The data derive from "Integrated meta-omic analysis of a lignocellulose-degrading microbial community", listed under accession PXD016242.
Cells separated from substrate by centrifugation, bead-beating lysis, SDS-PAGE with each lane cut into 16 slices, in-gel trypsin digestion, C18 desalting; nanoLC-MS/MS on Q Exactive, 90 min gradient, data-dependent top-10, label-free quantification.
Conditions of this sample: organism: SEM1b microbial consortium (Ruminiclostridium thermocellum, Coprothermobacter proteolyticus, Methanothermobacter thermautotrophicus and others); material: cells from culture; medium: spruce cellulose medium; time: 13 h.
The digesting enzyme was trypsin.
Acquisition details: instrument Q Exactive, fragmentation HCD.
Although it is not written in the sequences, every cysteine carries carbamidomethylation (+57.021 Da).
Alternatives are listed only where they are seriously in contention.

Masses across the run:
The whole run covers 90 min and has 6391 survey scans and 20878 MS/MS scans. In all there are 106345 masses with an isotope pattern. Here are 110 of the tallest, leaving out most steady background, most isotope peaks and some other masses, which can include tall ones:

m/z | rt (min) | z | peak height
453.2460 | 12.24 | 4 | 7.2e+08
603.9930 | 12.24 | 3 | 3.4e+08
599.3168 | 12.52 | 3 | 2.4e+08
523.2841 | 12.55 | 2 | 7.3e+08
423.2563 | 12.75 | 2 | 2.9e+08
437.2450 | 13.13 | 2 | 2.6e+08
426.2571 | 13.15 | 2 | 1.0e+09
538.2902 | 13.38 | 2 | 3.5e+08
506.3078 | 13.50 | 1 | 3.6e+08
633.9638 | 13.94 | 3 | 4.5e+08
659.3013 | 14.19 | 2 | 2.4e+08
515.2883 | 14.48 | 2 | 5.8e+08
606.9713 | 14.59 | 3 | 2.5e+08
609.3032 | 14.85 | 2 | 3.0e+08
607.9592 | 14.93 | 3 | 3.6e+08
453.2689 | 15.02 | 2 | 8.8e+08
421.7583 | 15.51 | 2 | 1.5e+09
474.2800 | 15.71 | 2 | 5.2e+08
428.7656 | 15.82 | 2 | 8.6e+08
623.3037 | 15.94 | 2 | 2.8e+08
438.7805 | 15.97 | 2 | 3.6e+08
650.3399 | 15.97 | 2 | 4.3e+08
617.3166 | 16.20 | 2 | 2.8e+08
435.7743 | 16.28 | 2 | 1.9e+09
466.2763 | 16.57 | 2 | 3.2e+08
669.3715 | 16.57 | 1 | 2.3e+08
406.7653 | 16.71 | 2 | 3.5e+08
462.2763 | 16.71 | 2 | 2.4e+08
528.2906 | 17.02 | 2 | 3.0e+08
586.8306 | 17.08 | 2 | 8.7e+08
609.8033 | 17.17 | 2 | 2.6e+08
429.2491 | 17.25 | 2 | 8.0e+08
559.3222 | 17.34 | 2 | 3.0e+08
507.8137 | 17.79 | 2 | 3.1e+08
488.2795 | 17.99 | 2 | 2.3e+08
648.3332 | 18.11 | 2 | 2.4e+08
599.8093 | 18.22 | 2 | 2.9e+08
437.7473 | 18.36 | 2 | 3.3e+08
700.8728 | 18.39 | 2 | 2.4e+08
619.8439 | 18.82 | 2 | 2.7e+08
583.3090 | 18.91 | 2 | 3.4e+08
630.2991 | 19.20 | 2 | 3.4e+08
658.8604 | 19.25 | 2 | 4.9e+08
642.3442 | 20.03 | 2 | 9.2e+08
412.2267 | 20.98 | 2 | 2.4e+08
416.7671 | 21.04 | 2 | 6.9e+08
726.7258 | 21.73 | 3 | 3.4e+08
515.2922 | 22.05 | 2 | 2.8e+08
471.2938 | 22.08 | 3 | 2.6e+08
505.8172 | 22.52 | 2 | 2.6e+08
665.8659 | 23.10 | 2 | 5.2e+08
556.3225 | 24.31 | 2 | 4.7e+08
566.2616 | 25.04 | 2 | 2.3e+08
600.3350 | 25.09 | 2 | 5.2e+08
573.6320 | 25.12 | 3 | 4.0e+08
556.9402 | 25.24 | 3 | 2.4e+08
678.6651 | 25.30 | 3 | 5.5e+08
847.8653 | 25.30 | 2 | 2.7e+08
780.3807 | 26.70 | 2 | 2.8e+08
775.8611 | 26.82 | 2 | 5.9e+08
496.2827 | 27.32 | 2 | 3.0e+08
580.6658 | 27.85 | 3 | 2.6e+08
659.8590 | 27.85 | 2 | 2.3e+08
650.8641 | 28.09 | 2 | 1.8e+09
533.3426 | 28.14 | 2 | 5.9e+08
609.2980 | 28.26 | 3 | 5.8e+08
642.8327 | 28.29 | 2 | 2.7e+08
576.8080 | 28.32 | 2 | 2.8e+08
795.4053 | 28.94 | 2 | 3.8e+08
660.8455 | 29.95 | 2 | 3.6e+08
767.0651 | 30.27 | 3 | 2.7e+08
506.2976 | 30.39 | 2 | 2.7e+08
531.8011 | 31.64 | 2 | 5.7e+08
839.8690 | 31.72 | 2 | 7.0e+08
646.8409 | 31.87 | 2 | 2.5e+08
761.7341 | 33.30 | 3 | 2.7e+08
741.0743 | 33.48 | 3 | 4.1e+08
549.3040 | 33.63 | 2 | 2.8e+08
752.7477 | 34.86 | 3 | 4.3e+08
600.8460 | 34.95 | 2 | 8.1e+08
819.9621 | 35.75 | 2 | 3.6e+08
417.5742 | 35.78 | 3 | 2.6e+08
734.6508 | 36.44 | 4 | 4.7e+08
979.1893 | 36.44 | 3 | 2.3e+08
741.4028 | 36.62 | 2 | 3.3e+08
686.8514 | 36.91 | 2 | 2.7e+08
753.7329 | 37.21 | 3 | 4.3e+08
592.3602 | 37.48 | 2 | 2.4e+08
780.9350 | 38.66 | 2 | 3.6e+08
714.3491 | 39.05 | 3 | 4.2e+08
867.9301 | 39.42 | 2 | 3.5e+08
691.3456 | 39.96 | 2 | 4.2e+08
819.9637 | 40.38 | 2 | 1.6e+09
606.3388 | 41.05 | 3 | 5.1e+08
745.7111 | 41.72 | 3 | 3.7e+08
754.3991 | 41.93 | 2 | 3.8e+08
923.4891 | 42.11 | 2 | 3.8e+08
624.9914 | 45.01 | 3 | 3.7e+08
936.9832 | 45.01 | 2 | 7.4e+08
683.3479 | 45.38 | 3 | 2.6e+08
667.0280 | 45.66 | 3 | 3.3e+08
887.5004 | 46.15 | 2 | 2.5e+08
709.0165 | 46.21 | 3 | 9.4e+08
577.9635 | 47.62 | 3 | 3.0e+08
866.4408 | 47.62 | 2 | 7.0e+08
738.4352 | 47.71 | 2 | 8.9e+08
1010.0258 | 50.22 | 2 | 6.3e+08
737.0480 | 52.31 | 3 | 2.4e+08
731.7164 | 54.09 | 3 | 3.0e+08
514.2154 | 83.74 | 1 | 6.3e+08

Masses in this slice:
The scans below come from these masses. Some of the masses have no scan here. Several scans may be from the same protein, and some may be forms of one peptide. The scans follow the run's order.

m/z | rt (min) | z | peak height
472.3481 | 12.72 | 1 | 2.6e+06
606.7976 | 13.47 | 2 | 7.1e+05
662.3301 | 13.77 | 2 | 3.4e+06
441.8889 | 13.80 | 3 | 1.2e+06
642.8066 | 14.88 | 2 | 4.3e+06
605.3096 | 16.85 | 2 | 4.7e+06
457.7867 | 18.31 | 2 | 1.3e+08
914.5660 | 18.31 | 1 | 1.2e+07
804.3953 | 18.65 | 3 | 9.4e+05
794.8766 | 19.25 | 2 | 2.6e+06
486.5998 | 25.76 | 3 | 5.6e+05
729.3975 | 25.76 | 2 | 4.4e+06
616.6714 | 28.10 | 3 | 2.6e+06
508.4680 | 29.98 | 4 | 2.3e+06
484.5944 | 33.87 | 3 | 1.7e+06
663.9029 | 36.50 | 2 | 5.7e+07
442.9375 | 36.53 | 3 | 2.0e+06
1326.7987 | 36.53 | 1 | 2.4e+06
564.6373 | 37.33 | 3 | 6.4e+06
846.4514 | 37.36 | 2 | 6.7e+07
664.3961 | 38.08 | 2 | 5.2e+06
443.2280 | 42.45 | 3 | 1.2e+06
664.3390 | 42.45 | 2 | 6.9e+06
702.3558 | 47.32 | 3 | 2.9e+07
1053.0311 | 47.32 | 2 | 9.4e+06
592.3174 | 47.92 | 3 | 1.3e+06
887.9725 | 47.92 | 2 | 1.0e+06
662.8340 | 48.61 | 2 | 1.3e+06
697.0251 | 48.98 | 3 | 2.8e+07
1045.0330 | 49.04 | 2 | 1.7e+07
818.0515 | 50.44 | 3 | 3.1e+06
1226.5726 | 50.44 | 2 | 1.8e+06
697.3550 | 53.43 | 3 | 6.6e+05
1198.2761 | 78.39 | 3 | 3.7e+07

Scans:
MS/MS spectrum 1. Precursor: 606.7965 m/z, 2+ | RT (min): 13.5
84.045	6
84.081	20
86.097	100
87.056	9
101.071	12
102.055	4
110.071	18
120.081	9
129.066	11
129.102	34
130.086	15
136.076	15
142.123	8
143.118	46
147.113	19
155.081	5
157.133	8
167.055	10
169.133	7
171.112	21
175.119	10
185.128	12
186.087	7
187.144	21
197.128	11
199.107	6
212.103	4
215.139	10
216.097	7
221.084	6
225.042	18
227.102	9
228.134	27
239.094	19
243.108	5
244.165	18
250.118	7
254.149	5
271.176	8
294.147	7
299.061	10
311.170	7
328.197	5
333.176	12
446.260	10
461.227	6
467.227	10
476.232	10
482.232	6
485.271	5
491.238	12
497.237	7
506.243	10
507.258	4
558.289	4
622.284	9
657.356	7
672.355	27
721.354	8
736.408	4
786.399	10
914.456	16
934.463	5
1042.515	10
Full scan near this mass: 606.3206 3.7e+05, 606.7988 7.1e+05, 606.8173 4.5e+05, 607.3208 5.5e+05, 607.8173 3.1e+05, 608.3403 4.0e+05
Possible peptides:
1. ITNYVDNVM[Oxidation]K (confidence 90%)
Protein: MotA/TolQ/ExbB proton channel domain-containing protein (Cthe_0320, A3DC79, Acetivibrio thermocellus)
Peak annotations: 84.081 immonium K-NH3 | 86.097 immonium L/I | 87.056 immonium N | 129.102 y1-H2O | 130.086 y1-NH3 | 136.076 immonium Y | 147.113 y1 | 187.144 a2 | 197.128 b2-H2O | 215.139 b2 | 294.147 y2 | 311.170 b3-H2O | 507.258 y4 | 558.289 y5-CH4SO | 622.284 y5 | 657.356 y6-CH4SO | 721.354 y6 | 934.463 y8-CH4SO
Apparently also in the isolation window: GLGAGANPEIGEK (2+), giving 171.112 b2 | 228.134 b3 | 333.176 y3 | 446.260 y4 | 672.355 y6 | 786.399 y7 | 914.456 y9 | 1042.515 y11

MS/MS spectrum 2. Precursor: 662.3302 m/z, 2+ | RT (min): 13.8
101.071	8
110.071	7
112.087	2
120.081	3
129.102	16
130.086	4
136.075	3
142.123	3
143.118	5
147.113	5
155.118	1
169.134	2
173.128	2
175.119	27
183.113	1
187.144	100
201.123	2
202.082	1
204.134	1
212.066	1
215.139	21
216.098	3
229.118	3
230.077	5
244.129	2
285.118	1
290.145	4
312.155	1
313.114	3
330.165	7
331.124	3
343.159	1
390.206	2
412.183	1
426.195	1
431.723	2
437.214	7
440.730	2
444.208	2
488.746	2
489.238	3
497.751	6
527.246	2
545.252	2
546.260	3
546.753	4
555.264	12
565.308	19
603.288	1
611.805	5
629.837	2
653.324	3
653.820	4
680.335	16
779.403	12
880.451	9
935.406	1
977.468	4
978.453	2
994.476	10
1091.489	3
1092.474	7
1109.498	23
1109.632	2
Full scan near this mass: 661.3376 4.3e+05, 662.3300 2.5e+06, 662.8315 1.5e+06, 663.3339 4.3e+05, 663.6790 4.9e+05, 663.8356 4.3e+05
Possible peptides:
1. TLDNTVDKFDR (confidence 99%)
Protein: MotA/TolQ/ExbB proton channel domain-containing protein (Cthe_0320, A3DC79, Acetivibrio thermocellus)
Peak annotations: 112.087 immonium R-NH3 | 120.081 immonium F | 173.128 int. TV-CO | 175.119 y1 | 183.113 int. TV-H2O | 187.144 a2 | 201.123 int. TV | 202.082 int. DN-CO | 215.139 b2 | 216.098 int. NT | 229.118 int. LD | 230.077 int. DN | 244.129 int. DK | 290.145 y2 | 312.155 b3-H2O | 313.114 int. DNT-H2O | 330.165 b3 | 331.124 int. DNT | 343.159 int. LDN | 390.206 y6++ | 426.195 b4-H2O | 431.723 y7-H2O++ | 437.214 y3 | 440.730 y7++ | 444.208 b4 | 488.746 y8-H2O++ | 489.238 y8-NH3++ | 497.751 y8++ | 527.246 b5-H2O | 545.252 b5 | 546.260 y9-H2O++ | 546.753 y9-NH3++ | 555.264 y9++ | 565.308 y4 | 603.288 y10-NH3++ | 611.805 y10++ | 653.324 p-H2O++ | 653.820 p-NH3++ | 680.335 y5 | 779.403 y6 | 880.451 y7 | 977.468 y8-NH3

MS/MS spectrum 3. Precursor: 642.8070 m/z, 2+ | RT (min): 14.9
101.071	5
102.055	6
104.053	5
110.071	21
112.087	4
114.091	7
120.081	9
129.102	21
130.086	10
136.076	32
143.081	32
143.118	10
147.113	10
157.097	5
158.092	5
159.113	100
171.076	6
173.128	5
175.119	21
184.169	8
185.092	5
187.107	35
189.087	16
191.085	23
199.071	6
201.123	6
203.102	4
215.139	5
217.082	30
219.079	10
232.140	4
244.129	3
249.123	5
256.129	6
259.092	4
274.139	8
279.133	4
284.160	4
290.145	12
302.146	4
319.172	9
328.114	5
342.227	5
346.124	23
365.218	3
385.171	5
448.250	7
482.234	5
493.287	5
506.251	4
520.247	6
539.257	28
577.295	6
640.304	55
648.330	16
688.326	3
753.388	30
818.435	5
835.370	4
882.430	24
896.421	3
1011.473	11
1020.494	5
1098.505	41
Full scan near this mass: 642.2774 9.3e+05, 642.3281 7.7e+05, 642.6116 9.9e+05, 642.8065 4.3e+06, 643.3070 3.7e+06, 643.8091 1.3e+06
Possible peptides:
1. SVSEEITGYSGR (confidence 99%)
Protein: MotA/TolQ/ExbB proton channel domain-containing protein (Cthe_0320, A3DC79, Acetivibrio thermocellus)
Peak annotations: 102.055 immonium E | 112.087 immonium R-NH3 | 136.076 immonium Y | 158.092 y1-NH3 | 159.113 a2 | 175.119 y1 | 187.107 b2 | 189.087 int. SE-CO | 199.071 int. SE-H2O | 215.139 int. IT | 217.082 int. SE | 232.140 y2 | 256.129 b3-H2O | 259.092 int. EE | 274.139 b3 | 302.146 y3-NH3 | 319.172 y3 | 328.114 int. SEE-H2O | 346.124 int. SEE | 385.171 b4-H2O | 482.234 y4 | 539.257 y5 | 640.304 y6 | 753.388 y7 | 882.430 y8 | 1011.473 y9 | 1098.505 y10

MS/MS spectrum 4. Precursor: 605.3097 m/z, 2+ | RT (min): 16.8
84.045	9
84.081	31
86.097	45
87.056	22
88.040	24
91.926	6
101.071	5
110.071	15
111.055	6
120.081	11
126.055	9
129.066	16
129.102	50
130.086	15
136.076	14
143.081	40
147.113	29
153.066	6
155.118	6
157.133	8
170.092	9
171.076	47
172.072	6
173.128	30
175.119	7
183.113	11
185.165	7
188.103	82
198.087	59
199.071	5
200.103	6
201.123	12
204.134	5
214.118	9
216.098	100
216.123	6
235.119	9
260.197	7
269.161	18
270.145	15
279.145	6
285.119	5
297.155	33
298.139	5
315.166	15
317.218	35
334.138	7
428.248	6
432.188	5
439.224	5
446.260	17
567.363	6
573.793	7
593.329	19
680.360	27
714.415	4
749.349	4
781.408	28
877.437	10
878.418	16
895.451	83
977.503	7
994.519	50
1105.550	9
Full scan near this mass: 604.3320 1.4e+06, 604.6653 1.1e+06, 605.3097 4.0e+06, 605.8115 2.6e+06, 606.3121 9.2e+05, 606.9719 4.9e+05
Possible peptides:
1. NTVNTSFEGLK (confidence 99%)
Protein: Phosphoglucosamine mutase (glmM, L7VRA8, Thermoclostridium stercorarium)
Peak annotations: 84.045 immonium E-H2O | 84.081 immonium K-NH3 | 86.097 immonium L/I | 87.056 a1 | 120.081 immonium F | 129.102 y1-H2O | 130.086 y1-NH3 | 147.113 y1 | 173.128 int. TV-CO | 183.113 int. TV-H2O | 188.103 a2 | 198.087 b2-H2O | 199.071 b2-NH3 | 201.123 int. TV | 214.118 int. VN | 216.098 b2 | 260.197 y2 | 297.155 b3-H2O | 298.139 b3-NH3 | 315.166 b3 | 317.218 y3 | 334.138 int. FEG | 428.248 y4-H2O | 439.224 y8-H2O++ | 446.260 y4 | 593.329 y5 | 680.360 y6 | 781.408 y7 | 877.437 y8-H2O | 878.418 y8-NH3 | 895.451 y8 | 994.519 y9

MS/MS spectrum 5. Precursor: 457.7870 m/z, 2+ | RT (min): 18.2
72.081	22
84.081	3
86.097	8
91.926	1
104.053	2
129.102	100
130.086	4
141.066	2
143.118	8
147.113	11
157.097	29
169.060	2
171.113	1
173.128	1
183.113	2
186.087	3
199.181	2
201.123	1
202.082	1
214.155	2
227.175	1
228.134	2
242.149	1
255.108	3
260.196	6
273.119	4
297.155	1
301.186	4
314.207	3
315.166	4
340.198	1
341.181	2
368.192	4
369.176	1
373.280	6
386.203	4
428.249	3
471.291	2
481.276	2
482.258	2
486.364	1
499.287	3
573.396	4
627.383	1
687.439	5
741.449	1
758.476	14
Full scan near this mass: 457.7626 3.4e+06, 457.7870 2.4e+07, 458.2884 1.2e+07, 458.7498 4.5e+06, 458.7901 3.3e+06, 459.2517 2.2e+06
Possible peptides:
1. GVANSILIK (confidence 99%)
Protein: Enolase (eno, A3DBQ5, Acetivibrio thermocellus)
Peak annotations: 72.081 immonium V | 84.081 immonium K-NH3 | 86.097 immonium L/I | 129.102 a2 | 130.086 y1-NH3 | 143.118 int. VA-CO | 147.113 y1 | 157.097 b2 | 171.113 int. VA | 173.128 int. SI-CO | 183.113 int. SI-H2O | 186.087 int. AN | 199.181 int. IL-CO | 201.123 int. SI | 202.082 int. NS | 227.175 int. IL | 228.134 b3 | 255.108 int. ANS-H2O | 260.196 y2 | 273.119 int. ANS | 297.155 int. NSI-H2O | 314.207 int. SIL | 315.166 int. NSI | 373.280 y3 | 386.203 int. ANSI | 428.249 int. NSIL | 486.364 y4 | 573.396 y5 | 687.439 y6 | 741.449 y7-NH3 | 758.476 y7

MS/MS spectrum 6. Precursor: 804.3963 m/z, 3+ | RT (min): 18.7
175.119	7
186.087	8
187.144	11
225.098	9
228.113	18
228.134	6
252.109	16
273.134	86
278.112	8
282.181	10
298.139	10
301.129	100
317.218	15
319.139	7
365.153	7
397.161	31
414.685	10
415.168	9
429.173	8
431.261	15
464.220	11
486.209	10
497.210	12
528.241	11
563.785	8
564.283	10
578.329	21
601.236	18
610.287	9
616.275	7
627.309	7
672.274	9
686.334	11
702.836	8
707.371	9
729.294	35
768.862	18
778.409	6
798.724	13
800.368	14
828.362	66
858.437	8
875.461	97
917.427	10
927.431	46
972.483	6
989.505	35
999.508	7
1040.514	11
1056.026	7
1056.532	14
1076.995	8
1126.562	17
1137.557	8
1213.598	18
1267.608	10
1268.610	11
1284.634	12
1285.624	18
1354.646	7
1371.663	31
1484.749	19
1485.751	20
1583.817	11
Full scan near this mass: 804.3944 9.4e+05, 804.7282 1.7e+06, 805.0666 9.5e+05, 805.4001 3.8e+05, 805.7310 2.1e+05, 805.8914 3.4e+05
Possible peptides:
1. HYNADAGVVISASHNPAEFNGIK (confidence 99%)
Protein: Phosphoglucosamine mutase (glmM, L7VRA8, Thermoclostridium stercorarium)
Peak annotations: 186.087 int. NA | 225.098 int. SH | 228.134 int. AGV | 252.109 int. HN | 273.134 a2 | 278.112 int. YN | 298.139 int. PAE | 301.129 b2 | 317.218 y3 | 319.139 int. FNG | 365.153 b7++ | 397.161 b3-H2O | 414.685 b8++ | 415.168 b3 | 431.261 y4 | 464.220 b9++ | 486.209 b4 | 563.785 y10++ | 564.283 b11++ | 578.329 y5 | 601.236 b5 | 616.275 int. PAEFNG | 672.274 b6 | 686.334 y13++ | 702.836 b14-H2O++ | 707.371 y6 | 729.294 b7 | 768.862 b15++ | 778.409 y7 | 798.724 p-NH3+++ | 800.368 a8 | 828.362 b8 | 858.437 y8-NH3 | 875.461 y8 | 917.427 b18++ | 927.431 b9 | 972.483 y9-NH3 | 989.505 y9 | 1040.514 b10 | 1056.026 y21++ | 1056.532 y21++ iso1 | 1126.562 y10 | 1137.557 y22++ | 1213.598 y11 | 1267.608 b13-H2O | 1268.610 b13-H2O iso1 | 1284.634 y12 | 1285.624 b13 | 1354.646 y13-NH3 | 1371.663 y13 | 1484.749 y14 | 1485.751 y14 iso1 | 1583.817 y15

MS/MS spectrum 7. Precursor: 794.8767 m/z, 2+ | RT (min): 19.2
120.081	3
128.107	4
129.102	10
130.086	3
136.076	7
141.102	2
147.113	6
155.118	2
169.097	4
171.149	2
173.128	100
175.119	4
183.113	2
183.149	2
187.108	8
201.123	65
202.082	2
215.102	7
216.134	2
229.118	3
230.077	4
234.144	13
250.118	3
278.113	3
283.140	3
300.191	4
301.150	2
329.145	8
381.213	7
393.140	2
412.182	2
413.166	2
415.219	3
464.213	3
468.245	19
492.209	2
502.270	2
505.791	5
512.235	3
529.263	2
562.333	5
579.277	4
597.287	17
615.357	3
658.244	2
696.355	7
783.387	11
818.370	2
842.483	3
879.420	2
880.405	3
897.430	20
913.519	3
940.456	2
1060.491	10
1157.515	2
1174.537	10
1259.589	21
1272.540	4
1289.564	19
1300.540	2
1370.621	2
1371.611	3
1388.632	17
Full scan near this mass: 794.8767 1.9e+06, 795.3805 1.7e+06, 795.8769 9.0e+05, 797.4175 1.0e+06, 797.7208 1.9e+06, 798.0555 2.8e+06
Possible peptides:
1. TVVDNYNSVESFSK (confidence 99%)
Protein: MotA/TolQ/ExbB proton channel domain-containing protein (Cthe_0320, A3DC79, Acetivibrio thermocellus)
Peak annotations: 120.081 immonium F | 129.102 y1-H2O | 130.086 y1-NH3 | 136.076 immonium Y | 147.113 y1 | 169.097 int. SV-H2O | 173.128 a2 | 183.113 b2-H2O | 187.108 int. SV | 201.123 b2 | 202.082 int. NS | 215.102 int. VD | 216.134 y2-H2O | 229.118 int. VE | 230.077 int. DN | 234.144 y2 | 250.118 int. NY-CO | 278.113 int. NY | 283.140 int. NSV-H2O | 300.191 b3 | 301.150 int. NSV | 329.145 int. VDN | 381.213 y3 | 393.140 int. DNY | 415.219 b4 | 464.213 int. YNSV | 468.245 y4 | 492.209 int. VDNY | 512.235 b5-NH3 | 529.263 b5 | 579.277 y5-H2O | 597.287 y5 | 696.355 y6 | 783.387 y7 | 879.420 y8-H2O | 880.405 y8-NH3 | 897.430 y8 | 1060.491 y9 | 1157.515 y10-NH3 | 1174.537 y10 | 1272.540 y11-NH3 | 1289.564 y11 | 1370.621 y12-H2O | 1371.611 y12-NH3 | 1388.632 y12

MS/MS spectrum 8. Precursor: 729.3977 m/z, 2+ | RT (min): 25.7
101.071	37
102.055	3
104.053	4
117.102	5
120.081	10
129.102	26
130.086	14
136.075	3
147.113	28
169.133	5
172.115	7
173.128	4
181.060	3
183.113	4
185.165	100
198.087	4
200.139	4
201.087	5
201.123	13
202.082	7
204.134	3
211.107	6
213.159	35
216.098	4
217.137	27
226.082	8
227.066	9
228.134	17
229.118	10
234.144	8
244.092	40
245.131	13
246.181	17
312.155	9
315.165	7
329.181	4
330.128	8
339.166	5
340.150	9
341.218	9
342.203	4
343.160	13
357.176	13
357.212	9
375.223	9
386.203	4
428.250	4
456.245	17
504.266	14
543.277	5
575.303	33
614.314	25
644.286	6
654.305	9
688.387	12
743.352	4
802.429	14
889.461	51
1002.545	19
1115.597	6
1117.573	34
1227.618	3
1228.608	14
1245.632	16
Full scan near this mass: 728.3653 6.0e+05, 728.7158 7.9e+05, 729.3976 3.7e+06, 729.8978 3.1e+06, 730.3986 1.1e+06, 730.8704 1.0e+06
Possible peptides:
1. IVQDISNIAEEVK (confidence 99%)
Protein: MotA/TolQ/ExbB proton channel domain-containing protein (Cthe_0320, A3DC79, Acetivibrio thermocellus)
Peak annotations: 101.071 immonium Q | 102.055 immonium E | 129.102 y1-H2O | 130.086 y1-NH3 | 147.113 y1 | 173.128 int. IS-CO | 183.113 int. IS-H2O | 185.165 a2 | 200.139 int. VQ-CO | 201.087 int. AE | 201.123 int. IS | 202.082 int. SN | 213.159 b2 | 216.098 int. QD-CO | 228.134 int. VQ | 229.118 int. DI | 244.092 int. QD | 246.181 y2 | 315.165 int. ISN | 330.128 int. AEE | 341.218 b3 | 343.160 int. VQD | 357.176 int. QDI | 357.212 y3-H2O | 375.223 y3 | 386.203 int. SNIA | 428.250 a4 | 456.245 b4 | 504.266 y4 | 575.303 y5 | 614.314 y11-H2O++ | 688.387 y6 | 802.429 y7 | 889.461 y8 | 1002.545 y9 | 1117.573 y10 | 1227.618 y11-H2O | 1228.608 y11-NH3 | 1245.632 y11

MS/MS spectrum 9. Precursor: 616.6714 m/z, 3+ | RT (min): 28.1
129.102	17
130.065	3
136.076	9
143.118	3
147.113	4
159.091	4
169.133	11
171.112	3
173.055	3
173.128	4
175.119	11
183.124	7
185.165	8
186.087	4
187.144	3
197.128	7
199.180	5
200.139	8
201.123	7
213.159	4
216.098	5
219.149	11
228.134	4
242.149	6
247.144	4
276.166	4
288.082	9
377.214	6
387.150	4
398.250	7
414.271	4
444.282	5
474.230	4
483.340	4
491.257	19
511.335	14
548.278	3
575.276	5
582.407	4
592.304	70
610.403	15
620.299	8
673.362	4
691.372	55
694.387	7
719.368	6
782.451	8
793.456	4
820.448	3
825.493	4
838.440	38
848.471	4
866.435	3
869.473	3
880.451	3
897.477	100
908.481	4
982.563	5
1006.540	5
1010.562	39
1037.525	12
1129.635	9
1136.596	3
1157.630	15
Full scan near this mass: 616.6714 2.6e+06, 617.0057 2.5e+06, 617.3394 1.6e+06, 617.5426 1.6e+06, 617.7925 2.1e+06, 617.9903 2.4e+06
Possible peptides:
1. RIQLVGDDLFVTNTTR (confidence 99%)
Protein: Enolase (eno, A3DBQ5, Acetivibrio thermocellus)
Peak annotations: 173.055 int. GD | 173.128 int. VT-CO | 175.119 y1 | 185.165 int. LV-CO | 201.123 int. VT | 213.159 int. LV | 216.098 int. TN | 219.149 int. FV-CO | 242.149 int. IQ | 247.144 int. FV | 276.166 y2 | 288.082 int. GDD | 377.214 y3 | 387.150 int. VGDD | 398.250 b3 | 474.230 y4-NH3 | 483.340 a4 | 491.257 y4 | 511.335 b4 | 575.276 y5-NH3 | 582.407 a5 | 592.304 y5 | 610.403 b5 | 673.362 y6-H2O | 691.372 y6 | 782.451 b7 | 838.440 y7 | 880.451 b8-NH3 | 897.477 b8 | 982.563 a9 | 1010.562 b9 | 1129.635 a10 | 1157.630 b10

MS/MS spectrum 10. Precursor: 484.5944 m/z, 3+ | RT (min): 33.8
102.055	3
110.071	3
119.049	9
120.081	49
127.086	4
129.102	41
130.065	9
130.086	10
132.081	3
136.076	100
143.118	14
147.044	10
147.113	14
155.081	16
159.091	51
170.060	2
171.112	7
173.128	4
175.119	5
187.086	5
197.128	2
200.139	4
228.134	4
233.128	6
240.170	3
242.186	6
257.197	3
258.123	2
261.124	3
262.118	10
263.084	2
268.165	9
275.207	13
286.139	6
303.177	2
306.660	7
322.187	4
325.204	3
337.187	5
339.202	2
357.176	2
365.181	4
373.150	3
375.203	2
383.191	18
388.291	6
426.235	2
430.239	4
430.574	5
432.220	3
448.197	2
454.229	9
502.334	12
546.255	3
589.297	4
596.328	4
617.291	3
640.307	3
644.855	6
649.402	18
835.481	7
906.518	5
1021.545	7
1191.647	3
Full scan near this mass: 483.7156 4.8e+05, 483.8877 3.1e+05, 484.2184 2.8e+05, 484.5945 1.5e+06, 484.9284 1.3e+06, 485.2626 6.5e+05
Possible peptides:
1. YPGLDAWFNLKK (confidence 99%)
Protein: Enolase (eno, A3DBQ5, Acetivibrio thermocellus)
Peak annotations: 120.081 immonium F | 127.086 int. PG-CO | 129.102 y1-H2O | 130.086 y1-NH3 | 136.076 immonium Y | 143.118 int. GL-CO | 147.113 y1 | 155.081 int. PG | 159.091 immonium W | 171.112 int. GL | 200.139 int. NL-CO | 228.134 int. NL | 233.128 a2 | 242.186 int. LK | 257.197 y2-H2O | 258.123 int. AW | 261.124 b2 | 262.118 int. FN | 268.165 int. PGL | 275.207 y2 | 286.139 int. GLD | 325.204 y5++ | 357.176 int. GLDA | 373.150 int. DAW | 375.203 int. FNL | 383.191 int. PGLD | 388.291 y3 | 430.239 y11+++ | 430.574 y11+++ iso1 | 448.197 int. WFN | 454.229 int. PGLDA | 502.334 y4 | 546.255 b5 | 589.297 a6 | 596.328 y10++ | 617.291 b6 | 640.307 int. PGLDAW | 644.855 y11++ | 649.402 y5 | 835.481 y6 | 906.518 y7 | 1021.545 y8 | 1191.647 y10

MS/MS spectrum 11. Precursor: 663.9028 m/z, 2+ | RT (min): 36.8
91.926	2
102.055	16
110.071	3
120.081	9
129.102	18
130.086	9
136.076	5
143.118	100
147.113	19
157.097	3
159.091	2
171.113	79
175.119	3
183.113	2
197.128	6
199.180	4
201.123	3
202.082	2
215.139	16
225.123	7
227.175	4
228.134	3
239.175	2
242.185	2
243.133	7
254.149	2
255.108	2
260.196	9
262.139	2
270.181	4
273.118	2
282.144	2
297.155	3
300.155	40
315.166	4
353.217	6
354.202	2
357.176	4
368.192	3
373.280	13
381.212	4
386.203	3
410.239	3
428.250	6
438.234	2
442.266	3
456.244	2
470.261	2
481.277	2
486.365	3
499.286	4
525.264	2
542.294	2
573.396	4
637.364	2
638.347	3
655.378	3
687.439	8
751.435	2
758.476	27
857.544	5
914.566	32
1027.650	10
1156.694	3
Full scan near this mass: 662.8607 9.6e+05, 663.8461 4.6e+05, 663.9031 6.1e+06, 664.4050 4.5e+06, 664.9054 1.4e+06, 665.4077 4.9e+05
Against scan 5, this peptide measures about 412.23 Da heavier. Shared peaks include scan 5's y1, y2, y3, y4, y5, y6 and y7.
Possible peptides:
1. GIELGVANSILIK (confidence 99%)
Protein: Enolase (eno, A3DBQ5, Acetivibrio thermocellus)
Peak annotations: 102.055 immonium E | 129.102 y1-H2O | 130.086 y1-NH3 | 143.118 a2 | 147.113 y1 | 157.097 int. GV | 171.113 b2 | 183.113 int. SI-H2O | 199.180 int. IL-CO | 201.123 int. SI | 202.082 int. NS | 215.139 int. IE-CO | 225.123 int. IE-H2O | 227.175 int. IL | 228.134 int. GVA | 242.185 y2-H2O | 243.133 int. IE | 255.108 int. ANS-H2O | 260.196 y2 | 270.181 int. LGV | 273.118 int. ANS | 282.144 b3-H2O | 297.155 int. NSI-H2O | 300.155 b3 | 315.166 int. NSI | 373.280 y3 | 386.203 int. ANSI | 428.250 int. NSIL | 442.266 a5 | 470.261 b5 | 486.365 y4 | 573.396 y5 | 687.439 y6 | 758.476 y7 | 857.544 y8 | 914.566 y9 | 1027.650 y10 | 1156.694 y11

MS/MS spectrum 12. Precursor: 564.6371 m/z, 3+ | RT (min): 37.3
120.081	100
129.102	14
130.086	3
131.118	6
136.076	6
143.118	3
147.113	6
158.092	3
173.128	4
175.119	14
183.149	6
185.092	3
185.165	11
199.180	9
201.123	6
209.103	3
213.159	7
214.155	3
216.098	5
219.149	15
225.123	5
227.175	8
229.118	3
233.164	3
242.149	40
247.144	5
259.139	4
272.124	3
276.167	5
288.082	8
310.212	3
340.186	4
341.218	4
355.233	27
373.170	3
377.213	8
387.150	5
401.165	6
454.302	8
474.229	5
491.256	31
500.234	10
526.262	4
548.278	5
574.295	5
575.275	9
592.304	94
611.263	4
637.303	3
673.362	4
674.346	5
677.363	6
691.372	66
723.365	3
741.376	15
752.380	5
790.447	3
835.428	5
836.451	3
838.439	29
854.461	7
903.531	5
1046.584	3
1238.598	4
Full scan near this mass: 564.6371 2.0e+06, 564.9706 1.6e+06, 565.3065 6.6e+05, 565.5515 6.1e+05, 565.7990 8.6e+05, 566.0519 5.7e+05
Relative to scan 9, the neutral mass is about 156.10 Da lighter. Shared peaks include that scan's y1, y2, y3, y4, y5, y6 and y7. Moved by the same mass: that scan's b3 to 242.149 (b2 here), b4 to 355.233 (b3 here), b5 to 454.302 (b4 here), b8 to 741.376 (b7 here), b9 to 854.461 (b8 here).
Possible peptides:
1. IQLVGDDLFVTNTTR (confidence 99%)
Protein: Enolase (eno, A3DBQ5, Acetivibrio thermocellus)
Peak annotations: 120.081 immonium F | 158.092 y1-NH3 | 173.128 int. VT-CO | 175.119 y1 | 185.165 int. LV-CO | 201.123 int. VT | 213.159 int. LV | 214.155 a2 | 216.098 int. TN | 219.149 int. FV-CO | 225.123 b2-NH3 | 229.118 int. DL | 242.149 b2 | 247.144 int. FV | 259.139 y2-NH3 | 272.124 int. VGD | 276.167 y2 | 288.082 int. GDD | 341.218 int. QLV | 355.233 b3 | 377.213 y3 | 387.150 int. VGDD | 401.165 int. GDDL | 454.302 b4 | 474.229 y4-NH3 | 491.256 y4 | 574.295 y5-H2O | 575.275 y5-NH3 | 592.304 y5 | 673.362 y6-H2O | 674.346 y6-NH3 | 691.372 y6 | 723.365 b7-H2O | 741.376 b7 | 836.451 b8-H2O | 838.439 y7 | 854.461 b8 | 1238.598 y11

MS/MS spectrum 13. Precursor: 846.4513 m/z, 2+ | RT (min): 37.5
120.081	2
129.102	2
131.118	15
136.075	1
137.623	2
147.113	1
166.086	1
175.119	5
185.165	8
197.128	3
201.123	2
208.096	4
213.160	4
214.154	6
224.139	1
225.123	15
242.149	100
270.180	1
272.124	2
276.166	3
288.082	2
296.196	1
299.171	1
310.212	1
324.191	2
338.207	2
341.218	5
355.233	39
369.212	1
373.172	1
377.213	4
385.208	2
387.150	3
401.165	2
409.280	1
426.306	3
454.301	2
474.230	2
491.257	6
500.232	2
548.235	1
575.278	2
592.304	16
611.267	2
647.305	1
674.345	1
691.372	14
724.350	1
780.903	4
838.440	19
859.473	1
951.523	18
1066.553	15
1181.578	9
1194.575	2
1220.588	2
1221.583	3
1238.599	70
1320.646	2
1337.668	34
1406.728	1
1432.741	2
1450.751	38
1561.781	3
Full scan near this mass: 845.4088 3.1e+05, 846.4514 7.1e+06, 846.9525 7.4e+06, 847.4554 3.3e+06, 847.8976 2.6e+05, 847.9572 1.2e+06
The same neutral mass as scan 12, in a different charge state and at about the same time. Shared peaks include scan 12's y1, y2, y3, y4, y5, y6, y7 and y11.
Possible peptides:
1. IQLVGDDLFVTNTTR (confidence 99%)
Protein: Enolase (eno, A3DBQ5, Acetivibrio thermocellus)
Peak annotations: 120.081 immonium F | 175.119 y1 | 185.165 int. LV-CO | 201.123 int. VT | 213.160 int. LV | 214.154 a2 | 224.139 b2-H2O | 225.123 b2-NH3 | 242.149 b2 | 270.180 int. LVG | 272.124 int. VGD | 276.166 y2 | 288.082 int. GDD | 338.207 b3-NH3 | 341.218 int. QLV | 355.233 b3 | 377.213 y3 | 385.208 int. LVGD | 387.150 int. VGDD | 401.165 int. GDDL | 426.306 a4 | 454.301 b4 | 474.230 y4-NH3 | 491.257 y4 | 575.278 y5-NH3 | 592.304 y5 | 674.345 y6-NH3 | 691.372 y6 | 724.350 b7-NH3 | 780.903 y14-H2O++ | 838.440 y7 | 951.523 y8 | 1066.553 y9 | 1181.578 y10 | 1220.588 y11-H2O | 1221.583 y11-NH3 | 1238.599 y11 | 1320.646 y12-NH3 | 1337.668 y12 | 1432.741 y13-H2O | 1450.751 y13 | 1561.781 y14-NH3

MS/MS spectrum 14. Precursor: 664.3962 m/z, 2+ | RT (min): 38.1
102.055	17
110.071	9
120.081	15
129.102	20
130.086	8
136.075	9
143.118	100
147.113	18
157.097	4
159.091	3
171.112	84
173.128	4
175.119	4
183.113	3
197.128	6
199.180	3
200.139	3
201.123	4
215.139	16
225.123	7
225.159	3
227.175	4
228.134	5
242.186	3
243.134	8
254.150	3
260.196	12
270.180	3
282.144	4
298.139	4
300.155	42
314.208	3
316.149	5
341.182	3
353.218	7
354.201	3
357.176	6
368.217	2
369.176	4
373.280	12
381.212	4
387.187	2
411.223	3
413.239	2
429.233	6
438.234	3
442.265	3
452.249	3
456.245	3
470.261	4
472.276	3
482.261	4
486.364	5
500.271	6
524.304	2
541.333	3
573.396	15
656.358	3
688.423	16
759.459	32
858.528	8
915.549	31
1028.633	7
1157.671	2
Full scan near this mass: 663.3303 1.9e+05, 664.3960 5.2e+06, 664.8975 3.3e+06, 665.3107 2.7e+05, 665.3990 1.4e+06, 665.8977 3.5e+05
Compared with scan 11, the neutral mass is about 0.99 Da heavier. Shared peaks include scan 11's b2, b3, b5, y1, y2, y3, y4 and y5. Shifted by that mass: scan 11's y6 to 688.423, y7 to 759.459, y8 to 858.528, y9 to 915.549, y10 to 1028.633.
Possible peptides:
1. GIELGVAN[Deamidated]SILIK (confidence 99%)
Protein: Enolase (eno, A3DBQ5, Acetivibrio thermocellus)
Peak annotations: 102.055 immonium E | 129.102 y1-H2O | 130.086 y1-NH3 | 143.118 a2 | 147.113 y1 | 157.097 int. GV | 171.112 b2 | 173.128 int. SI-CO | 183.113 int. SI-H2O | 199.180 int. IL-CO | 201.123 int. SI | 215.139 int. IE-CO | 225.123 int. IE-H2O | 227.175 int. IL | 228.134 int. GVA | 242.186 y2-H2O | 243.134 int. IE | 260.196 y2 | 270.180 int. LGV | 282.144 b3-H2O | 298.139 int. N[Deamidated]SI-H2O | 300.155 b3 | 314.208 int. SIL | 316.149 int. N[Deamidated]SI | 373.280 y3 | 387.187 int. AN[Deamidated]SI | 413.239 b4 | 429.233 int. N[Deamidated]SIL | 442.265 a5 | 452.249 b5-H2O | 470.261 b5 | 486.364 y4 | 573.396 y5 | 688.423 y6 | 759.459 y7 | 858.528 y8 | 915.549 y9 | 1028.633 y10 | 1157.671 y11

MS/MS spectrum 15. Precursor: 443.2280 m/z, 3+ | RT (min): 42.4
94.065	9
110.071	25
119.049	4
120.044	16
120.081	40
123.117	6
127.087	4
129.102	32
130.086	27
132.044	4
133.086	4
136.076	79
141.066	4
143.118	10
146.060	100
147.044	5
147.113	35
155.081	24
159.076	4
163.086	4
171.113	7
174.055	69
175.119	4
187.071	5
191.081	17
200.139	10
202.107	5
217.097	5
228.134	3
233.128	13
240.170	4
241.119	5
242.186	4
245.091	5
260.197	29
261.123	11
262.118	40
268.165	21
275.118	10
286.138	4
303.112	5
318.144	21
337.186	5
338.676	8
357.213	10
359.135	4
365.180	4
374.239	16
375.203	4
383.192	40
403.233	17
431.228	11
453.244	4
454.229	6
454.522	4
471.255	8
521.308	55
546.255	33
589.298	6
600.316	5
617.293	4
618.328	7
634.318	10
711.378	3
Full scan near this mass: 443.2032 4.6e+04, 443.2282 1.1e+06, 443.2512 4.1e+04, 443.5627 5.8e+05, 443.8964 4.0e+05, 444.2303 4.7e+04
Relative to scan 10, the neutral mass is about 124.10 Da lighter. The peaks in common include scan 10's b2, b5, b6 and y1. Shifted by that mass: that scan's y6 to 711.378 (y5 here).
Possible peptides:
1. YPGLDAW[Trp->Kynurenin]FNLK (confidence 90%)
Protein: Enolase (eno, A3DBQ5, Acetivibrio thermocellus)
Peak annotations: 120.081 immonium F | 129.102 y1-H2O | 130.086 y1-NH3 | 136.076 immonium Y | 147.113 y1 | 233.128 a2 | 242.186 y2-H2O | 260.197 y2 | 261.123 b2 | 268.165 int. PGL | 286.138 int. GLD | 318.144 b3 | 357.213 y3-NH3 | 374.239 y3 | 375.203 int. FNL | 383.192 int. PGLD | 403.233 a4 | 431.228 b4 | 454.229 int. PGLDA | 521.308 y4 | 546.255 b5 | 589.298 a6 | 617.293 b6 | 711.378 y5

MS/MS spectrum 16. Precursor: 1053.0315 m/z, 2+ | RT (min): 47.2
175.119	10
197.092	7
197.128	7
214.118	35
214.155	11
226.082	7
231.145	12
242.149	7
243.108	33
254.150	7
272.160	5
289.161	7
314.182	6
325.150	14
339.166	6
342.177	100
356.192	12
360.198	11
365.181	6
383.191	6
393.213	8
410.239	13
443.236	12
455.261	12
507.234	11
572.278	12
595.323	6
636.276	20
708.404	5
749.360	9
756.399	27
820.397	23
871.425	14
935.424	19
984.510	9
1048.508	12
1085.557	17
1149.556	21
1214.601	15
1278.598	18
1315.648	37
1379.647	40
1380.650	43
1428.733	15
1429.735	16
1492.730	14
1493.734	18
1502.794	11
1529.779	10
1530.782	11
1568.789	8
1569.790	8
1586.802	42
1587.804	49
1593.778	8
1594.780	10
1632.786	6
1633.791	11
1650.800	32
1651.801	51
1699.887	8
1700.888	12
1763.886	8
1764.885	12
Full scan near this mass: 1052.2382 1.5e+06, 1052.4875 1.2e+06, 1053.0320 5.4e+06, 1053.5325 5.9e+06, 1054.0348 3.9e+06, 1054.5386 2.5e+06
Possible peptides:
1. VNQIGTLTETLDAIEM[Oxidation]ANR (confidence 99%)
Protein: Enolase (eno, A3DBQ5, Acetivibrio thermocellus)
Peak annotations: 175.119 y1 | 197.092 b2-NH3 | 214.118 b2 | 214.155 int. QI-CO | 242.149 int. QI | 243.108 int. NQ | 254.150 int. IGT-H2O | 272.160 int. IGT | 289.161 y2 | 314.182 a3 | 325.150 b3-NH3 | 342.177 b3 | 356.192 int. NQI | 360.198 y3 | 443.236 y4-CH4SO | 455.261 b4 | 507.234 y4 | 572.278 y5-CH4SO | 595.323 b6-H2O | 636.276 y5 | 708.404 b7-H2O | 749.360 y6 | 756.399 y7-CH4SO | 820.397 y7 | 871.425 y8-CH4SO | 935.424 y8 | 984.510 y9-CH4SO | 1048.508 y9 | 1085.557 y10-CH4SO | 1149.556 y10 | 1214.601 y11-CH4SO | 1278.598 y11 | 1315.648 y12-CH4SO | 1379.647 y12 | 1380.650 y12 iso1 | 1428.733 y13-CH4SO | 1429.735 y13-CH4SO iso1 | 1492.730 y13 | 1493.734 y13 iso1 | 1529.779 y14-CH4SO | 1530.782 y14-CH4SO iso1 | 1586.802 y15-CH4SO | 1587.804 y15-CH4SO iso1 | 1593.778 y14 | 1594.780 y14 iso1 | 1632.786 y15-H2O | 1633.791 y15-H2O iso1 | 1650.800 y15 | 1651.801 y15 iso1 | 1699.887 y16-CH4SO | 1700.888 y16-CH4SO iso1 | 1763.886 y16 | 1764.885 y16 iso1

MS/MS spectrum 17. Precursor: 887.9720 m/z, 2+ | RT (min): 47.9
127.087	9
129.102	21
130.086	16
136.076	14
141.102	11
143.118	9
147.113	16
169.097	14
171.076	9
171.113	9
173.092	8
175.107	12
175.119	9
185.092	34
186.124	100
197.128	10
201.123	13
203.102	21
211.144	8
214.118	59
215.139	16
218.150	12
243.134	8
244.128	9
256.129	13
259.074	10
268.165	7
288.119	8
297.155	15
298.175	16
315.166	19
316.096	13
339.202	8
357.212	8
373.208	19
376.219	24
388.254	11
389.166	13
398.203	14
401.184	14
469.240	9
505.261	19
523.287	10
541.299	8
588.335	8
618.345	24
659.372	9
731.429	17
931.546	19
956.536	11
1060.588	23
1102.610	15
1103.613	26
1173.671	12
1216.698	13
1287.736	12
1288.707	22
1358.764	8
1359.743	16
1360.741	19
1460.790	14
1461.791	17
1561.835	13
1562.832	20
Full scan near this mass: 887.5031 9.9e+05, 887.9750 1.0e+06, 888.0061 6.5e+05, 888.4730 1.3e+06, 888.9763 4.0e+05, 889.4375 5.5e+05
Possible peptides:
1. NVTTADLESLIIESAAK (confidence 99%)
Protein: 2-isopropylmalate synthase (leuA, A3DF94, Acetivibrio thermocellus)
Peak annotations: 129.102 y1-H2O | 130.086 y1-NH3 | 147.113 y1 | 173.092 int. TA | 175.107 int. TT-CO | 185.092 int. TT-H2O | 186.124 a2 | 201.123 y2-NH3 | 203.102 int. TT | 214.118 b2 | 215.139 int. LE-CO | 218.150 y2 | 243.134 int. LE | 288.119 int. TAD | 297.155 b3-H2O | 315.166 b3 | 373.208 int. VTTA | 376.219 y4 | 389.166 int. TTAD | 398.203 b4-H2O | 469.240 b5-H2O | 505.261 y5 | 618.345 y6 | 731.429 y7 | 931.546 y9 | 1060.588 y10 | 1173.671 y11 | 1288.707 y12 | 1359.743 y13 | 1360.741 y13 iso1 | 1460.790 y14 | 1461.791 y14 iso1 | 1561.835 y15 | 1562.832 y15 iso1

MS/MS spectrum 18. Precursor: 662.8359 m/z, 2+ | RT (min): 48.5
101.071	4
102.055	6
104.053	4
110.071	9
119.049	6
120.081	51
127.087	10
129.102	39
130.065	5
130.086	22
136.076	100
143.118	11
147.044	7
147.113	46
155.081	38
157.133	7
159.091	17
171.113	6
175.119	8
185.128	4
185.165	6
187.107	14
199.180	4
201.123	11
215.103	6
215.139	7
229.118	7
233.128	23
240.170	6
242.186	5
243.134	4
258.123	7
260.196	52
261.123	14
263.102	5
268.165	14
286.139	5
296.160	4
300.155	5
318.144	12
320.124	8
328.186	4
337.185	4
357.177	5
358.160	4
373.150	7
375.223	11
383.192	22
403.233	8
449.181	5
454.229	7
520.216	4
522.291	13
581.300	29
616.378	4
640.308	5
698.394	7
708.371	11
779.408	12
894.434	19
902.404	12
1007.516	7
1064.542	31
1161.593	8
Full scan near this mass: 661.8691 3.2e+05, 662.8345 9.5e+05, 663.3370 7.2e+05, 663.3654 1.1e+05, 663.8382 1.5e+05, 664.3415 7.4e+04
Against scan 15, the neutral mass is about 3.00 Da lighter. The peaks in common include scan 15's b2, b3, y1 and y2. Shifted by that mass: that scan's y5 to 708.371.
Possible peptides:
1. YPGLDAWFN[Deamidated]LK (confidence 99%)
Protein: Enolase (eno, A3DBQ5, Acetivibrio thermocellus)
Peak annotations: 120.081 immonium F | 127.087 int. PG-CO | 129.102 y1-H2O | 130.086 y1-NH3 | 136.076 immonium Y | 143.118 int. GL-CO | 147.113 y1 | 155.081 int. PG | 159.091 immonium W | 171.113 int. GL | 201.123 int. LD-CO | 229.118 int. LD | 233.128 a2 | 242.186 y2-H2O | 258.123 int. AW | 260.196 y2 | 261.123 b2 | 263.102 int. FN[Deamidated] | 268.165 int. PGL | 286.139 int. GLD | 300.155 int. LDA | 318.144 b3 | 357.177 int. GLDA | 373.150 int. DAW | 375.223 y3 | 383.192 int. PGLD | 449.181 int. WFN[Deamidated] | 454.229 int. PGLDA | 520.216 int. DAWF | 522.291 y4 | 581.300 y10++ | 640.308 int. PGLDAW | 708.371 y5 | 779.408 y6 | 894.434 y7 | 1007.516 y8 | 1064.542 y9 | 1161.593 y10

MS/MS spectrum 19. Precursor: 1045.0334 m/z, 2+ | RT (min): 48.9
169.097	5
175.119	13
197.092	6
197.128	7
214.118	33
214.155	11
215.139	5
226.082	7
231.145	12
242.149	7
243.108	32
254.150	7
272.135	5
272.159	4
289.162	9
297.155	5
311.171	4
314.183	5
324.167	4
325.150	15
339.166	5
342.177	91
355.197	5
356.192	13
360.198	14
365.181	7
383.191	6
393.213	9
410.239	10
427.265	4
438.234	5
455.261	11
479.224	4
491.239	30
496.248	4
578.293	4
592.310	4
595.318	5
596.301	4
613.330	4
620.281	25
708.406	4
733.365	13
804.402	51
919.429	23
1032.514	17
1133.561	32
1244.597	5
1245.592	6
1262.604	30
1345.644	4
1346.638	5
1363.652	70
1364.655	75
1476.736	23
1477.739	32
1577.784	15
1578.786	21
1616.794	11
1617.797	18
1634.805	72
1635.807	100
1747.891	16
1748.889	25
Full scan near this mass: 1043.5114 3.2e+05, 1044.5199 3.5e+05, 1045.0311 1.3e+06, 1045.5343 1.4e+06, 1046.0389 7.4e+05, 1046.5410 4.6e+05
Compared with scan 16, this peptide measures about 16.00 Da lighter. The peaks in common include scan 16's b2, b3, b4, y1, y2 and y3. Moved by the same mass: scan 16's y4 to 491.239, y5 to 620.281, y6 to 733.365, y7 to 804.402, y8 to 919.429.
Possible peptides:
1. VNQIGTLTETLDAIEMANR (confidence 99%)
Protein: Enolase (eno, A3DBQ5, Acetivibrio thermocellus)
Peak annotations: 175.119 y1 | 197.092 b2-NH3 | 197.128 int. TL-H2O | 214.118 b2 | 214.155 int. QI-CO | 215.139 int. TL | 242.149 int. QI | 243.108 int. NQ | 254.150 int. IGT-H2O | 272.135 y2-NH3 | 272.159 int. IGT | 289.162 y2 | 314.183 a3 | 324.167 b3-H2O | 325.150 b3-NH3 | 342.177 b3 | 356.192 int. NQI | 360.198 y3 | 427.265 a4 | 438.234 b4-NH3 | 455.261 b4 | 491.239 y4 | 595.318 b6-H2O | 596.301 b6-NH3 | 613.330 b6 | 620.281 y5 | 708.406 b7-H2O | 733.365 y6 | 804.402 y7 | 919.429 y8 | 1032.514 y9 | 1133.561 y10 | 1244.597 y11-H2O | 1245.592 y11-H2O iso1 | 1262.604 y11 | 1345.644 y12-H2O | 1346.638 y12-H2O iso1 | 1363.652 y12 | 1364.655 y12 iso1 | 1476.736 y13 | 1477.739 y13 iso1 | 1577.784 y14 | 1578.786 y14 iso1 | 1616.794 y15-H2O | 1617.797 y15-H2O iso1 | 1634.805 y15 | 1635.807 y15 iso1 | 1747.891 y16 | 1748.889 y16 iso1

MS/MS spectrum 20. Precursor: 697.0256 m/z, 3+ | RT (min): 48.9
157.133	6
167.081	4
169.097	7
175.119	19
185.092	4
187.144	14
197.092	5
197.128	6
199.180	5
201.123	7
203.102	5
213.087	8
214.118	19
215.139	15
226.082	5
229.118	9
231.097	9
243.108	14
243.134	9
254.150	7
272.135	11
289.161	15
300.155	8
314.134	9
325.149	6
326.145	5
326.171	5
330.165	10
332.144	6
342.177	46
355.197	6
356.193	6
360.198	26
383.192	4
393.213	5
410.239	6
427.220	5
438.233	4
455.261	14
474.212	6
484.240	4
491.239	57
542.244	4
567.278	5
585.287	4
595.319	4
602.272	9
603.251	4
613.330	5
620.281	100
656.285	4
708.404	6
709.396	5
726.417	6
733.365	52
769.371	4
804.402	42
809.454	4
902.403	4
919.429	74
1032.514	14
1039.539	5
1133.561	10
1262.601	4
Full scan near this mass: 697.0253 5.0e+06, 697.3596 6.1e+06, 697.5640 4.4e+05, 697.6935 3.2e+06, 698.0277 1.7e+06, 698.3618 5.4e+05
Same neutral mass as scan 19, at another charge and at about the same time. The peaks in common include scan 19's y4, y5, y6, y7, y8, y9, y10 and y11.
Possible peptides:
1. VNQIGTLTETLDAIEMANR (confidence 99%)
Protein: Enolase (eno, A3DBQ5, Acetivibrio thermocellus)
Peak annotations: 175.119 y1 | 187.144 int. TL-CO | 197.092 b2-NH3 | 197.128 int. TL-H2O | 201.123 int. LD-CO | 203.102 int. TE-CO | 213.087 int. TE-H2O | 214.118 b2 | 215.139 int. TL | 229.118 int. LD | 231.097 int. TE | 243.108 int. NQ | 243.134 int. IE | 272.135 y2-NH3 | 289.161 y2 | 300.155 int. LDA | 314.134 int. TET-H2O | 325.149 b3-NH3 | 330.165 int. TLD | 332.144 int. TET | 342.177 b3 | 356.193 int. NQI | 360.198 y3 | 438.233 b4-NH3 | 455.261 b4 | 474.212 y4-NH3 | 491.239 y4 | 567.278 y10++ | 595.319 b6-H2O | 602.272 y5-H2O | 603.251 y5-NH3 | 613.330 b6 | 620.281 y5 | 708.404 b7-H2O | 726.417 b7 | 733.365 y6 | 804.402 y7 | 809.454 b8-H2O | 902.403 y8-NH3 | 919.429 y8 | 1032.514 y9 | 1039.539 b10-H2O | 1133.561 y10 | 1262.601 y11

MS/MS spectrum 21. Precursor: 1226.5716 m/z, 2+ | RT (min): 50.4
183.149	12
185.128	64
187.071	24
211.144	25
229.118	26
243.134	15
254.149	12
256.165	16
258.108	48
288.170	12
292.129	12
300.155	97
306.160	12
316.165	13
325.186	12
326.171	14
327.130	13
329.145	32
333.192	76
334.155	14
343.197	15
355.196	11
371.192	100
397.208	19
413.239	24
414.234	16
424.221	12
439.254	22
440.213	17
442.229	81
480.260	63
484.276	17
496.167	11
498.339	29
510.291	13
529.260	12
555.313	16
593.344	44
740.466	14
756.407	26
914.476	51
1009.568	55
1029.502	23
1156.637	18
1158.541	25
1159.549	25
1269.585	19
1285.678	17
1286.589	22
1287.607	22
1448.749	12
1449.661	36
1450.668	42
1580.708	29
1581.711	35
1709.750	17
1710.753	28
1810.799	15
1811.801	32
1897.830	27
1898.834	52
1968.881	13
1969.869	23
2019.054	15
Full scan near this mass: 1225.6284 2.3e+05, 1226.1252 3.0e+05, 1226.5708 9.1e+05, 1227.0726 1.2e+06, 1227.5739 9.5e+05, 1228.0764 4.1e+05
Possible peptides:
1. LAIDAASTEMYQEDGTYLFWK (confidence 98%)
Protein: Enolase (eno, A3DBQ5, Acetivibrio thermocellus)
Peak annotations: 185.128 b2 | 258.108 int. DAA | 300.155 int. AID | 316.165 y2-NH3 | 333.192 y2 | 371.192 int. AIDA | 413.239 b4 | 424.221 int. YLF | 480.260 y3 | 484.276 b5 | 555.313 b6 | 593.344 y4 | 756.407 y5 | 914.476 y7 | 1029.502 y8 | 1158.541 y9 | 1159.549 y9 iso1 | 1269.585 y10-NH3 | 1449.661 y11 | 1450.668 y11 iso1 | 1580.708 y12 | 1581.711 y12 iso1 | 1709.750 y13 | 1710.753 y13 iso1 | 1810.799 y14 | 1811.801 y14 iso1 | 1897.830 y15 | 1898.834 y15 iso1 | 1968.881 y16 | 1969.869 y16 iso1

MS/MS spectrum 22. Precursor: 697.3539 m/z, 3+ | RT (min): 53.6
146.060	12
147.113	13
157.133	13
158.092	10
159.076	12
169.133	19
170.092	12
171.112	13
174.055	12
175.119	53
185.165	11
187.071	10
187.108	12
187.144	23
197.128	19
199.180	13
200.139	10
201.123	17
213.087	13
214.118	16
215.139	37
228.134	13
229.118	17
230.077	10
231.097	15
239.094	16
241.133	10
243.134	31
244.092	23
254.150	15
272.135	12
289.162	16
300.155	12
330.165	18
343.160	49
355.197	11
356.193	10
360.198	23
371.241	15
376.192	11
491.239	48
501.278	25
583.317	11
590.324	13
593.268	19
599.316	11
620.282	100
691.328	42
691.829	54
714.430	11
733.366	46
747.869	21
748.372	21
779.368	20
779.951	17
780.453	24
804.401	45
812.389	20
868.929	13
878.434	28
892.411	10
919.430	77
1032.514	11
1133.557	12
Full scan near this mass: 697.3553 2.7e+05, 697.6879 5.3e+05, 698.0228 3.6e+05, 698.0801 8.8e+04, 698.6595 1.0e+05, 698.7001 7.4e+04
Compared with scan 20, the neutral mass is about 0.98 Da heavier. The peaks in common include that scan's y3, y4, y5, y6, y7, y8, y9 and y10. Shifted by that mass: that scan's b3 to 343.160.
Possible peptides:
1. VNQ[Deamidated]IGTLTETLDAIEMANR (confidence 90%)
2. VN[Deamidated]QIGTLTETLDAIEMANR (confidence 10%)
Protein: Enolase (eno, A3DBQ5, Acetivibrio thermocellus)
Peak annotations for the first candidate: 158.092 y1-NH3 | 175.119 y1 | 214.118 b2 | 272.135 y2-NH3 | 289.162 y2 | 300.155 int. Q[Deamidated]IG | 330.165 int. TLD | 343.160 b3 | 360.198 y3 | 491.239 y4 | 620.282 y5 | 733.366 y6 | 804.401 y7 | 919.430 y8 | 1032.514 y9 | 1133.557 y10

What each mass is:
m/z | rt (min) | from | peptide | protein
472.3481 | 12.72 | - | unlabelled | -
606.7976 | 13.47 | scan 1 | ITNYVDNVM[Oxidation]K | MotA/TolQ/ExbB proton channel domain-containing protein (A3DC79)
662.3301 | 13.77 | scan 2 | TLDNTVDKFDR | MotA/TolQ/ExbB proton channel domain-containing protein (A3DC79)
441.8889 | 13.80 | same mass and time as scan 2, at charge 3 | TLDNTVDKFDR | MotA/TolQ/ExbB proton channel domain-containing protein (A3DC79)
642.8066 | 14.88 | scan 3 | SVSEEITGYSGR | MotA/TolQ/ExbB proton channel domain-containing protein (A3DC79)
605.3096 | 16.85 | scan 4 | NTVNTSFEGLK | glmM
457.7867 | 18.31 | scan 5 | GVANSILIK | eno
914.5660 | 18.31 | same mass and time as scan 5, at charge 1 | GVANSILIK | eno
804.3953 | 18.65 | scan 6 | HYNADAGVVISASHNPAEFNGIK | glmM
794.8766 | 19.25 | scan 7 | TVVDNYNSVESFSK | MotA/TolQ/ExbB proton channel domain-containing protein (A3DC79)
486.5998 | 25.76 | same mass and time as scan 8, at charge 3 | IVQDISNIAEEVK | MotA/TolQ/ExbB proton channel domain-containing protein (A3DC79)
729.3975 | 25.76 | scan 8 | IVQDISNIAEEVK | MotA/TolQ/ExbB proton channel domain-containing protein (A3DC79)
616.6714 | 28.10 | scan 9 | RIQLVGDDLFVTNTTR | eno
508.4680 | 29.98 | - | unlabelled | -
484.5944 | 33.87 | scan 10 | YPGLDAWFNLKK | eno
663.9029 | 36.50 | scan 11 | GIELGVANSILIK | eno
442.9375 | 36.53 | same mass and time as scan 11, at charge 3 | GIELGVANSILIK | eno
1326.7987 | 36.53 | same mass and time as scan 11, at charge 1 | GIELGVANSILIK | eno
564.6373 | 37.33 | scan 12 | IQLVGDDLFVTNTTR | eno
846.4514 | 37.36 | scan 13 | IQLVGDDLFVTNTTR | eno
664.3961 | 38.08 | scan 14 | GIELGVAN[Deamidated]SILIK | eno
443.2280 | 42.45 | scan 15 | YPGLDAW[Trp->Kynurenin]FNLK | eno
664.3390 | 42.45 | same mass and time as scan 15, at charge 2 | YPGLDAW[Trp->Kynurenin]FNLK | eno
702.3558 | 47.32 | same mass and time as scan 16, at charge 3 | VNQIGTLTETLDAIEM[Oxidation]ANR | eno
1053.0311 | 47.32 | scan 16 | VNQIGTLTETLDAIEM[Oxidation]ANR | eno
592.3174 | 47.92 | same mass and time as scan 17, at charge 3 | NVTTADLESLIIESAAK | leuA
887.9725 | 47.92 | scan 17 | NVTTADLESLIIESAAK | leuA
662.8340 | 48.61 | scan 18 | YPGLDAWFN[Deamidated]LK | eno
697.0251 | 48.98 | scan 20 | VNQIGTLTETLDAIEMANR | eno
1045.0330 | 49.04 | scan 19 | VNQIGTLTETLDAIEMANR | eno
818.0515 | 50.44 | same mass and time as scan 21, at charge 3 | LAIDAASTEMYQEDGTYLFWK | eno
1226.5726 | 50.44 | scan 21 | LAIDAASTEMYQEDGTYLFWK | eno
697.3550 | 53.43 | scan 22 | VNQ[Deamidated]IGTLTETLDAIEMANR (site uncertain) | eno
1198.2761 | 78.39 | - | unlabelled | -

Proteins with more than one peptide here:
- Scans 1, 2, 3, 7 and 8: 5 peptides of MotA/TolQ/ExbB proton channel domain-containing protein (Cthe_0320, A3DC79, Acetivibrio thermocellus). These scans cover residues 257-267, 317-330, 334-358 and 426-435 of its 488 residues.
- Scans 4 and 6: 2 peptides of Phosphoglucosamine mutase (glmM, L7VRA8, Thermoclostridium stercorarium). These scans cover residues 89-111 and 166-176 of its 449 residues.
- Scans 5, 9, 10, 11, 12, 13, 14, 15, 16, 18, 19, 20, 21 and 22: 8 peptides of Enolase (eno, A3DBQ5, Acetivibrio thermocellus). These scans cover residues 242-262, 310-325, 329-360 and 421-432 of its 433 residues.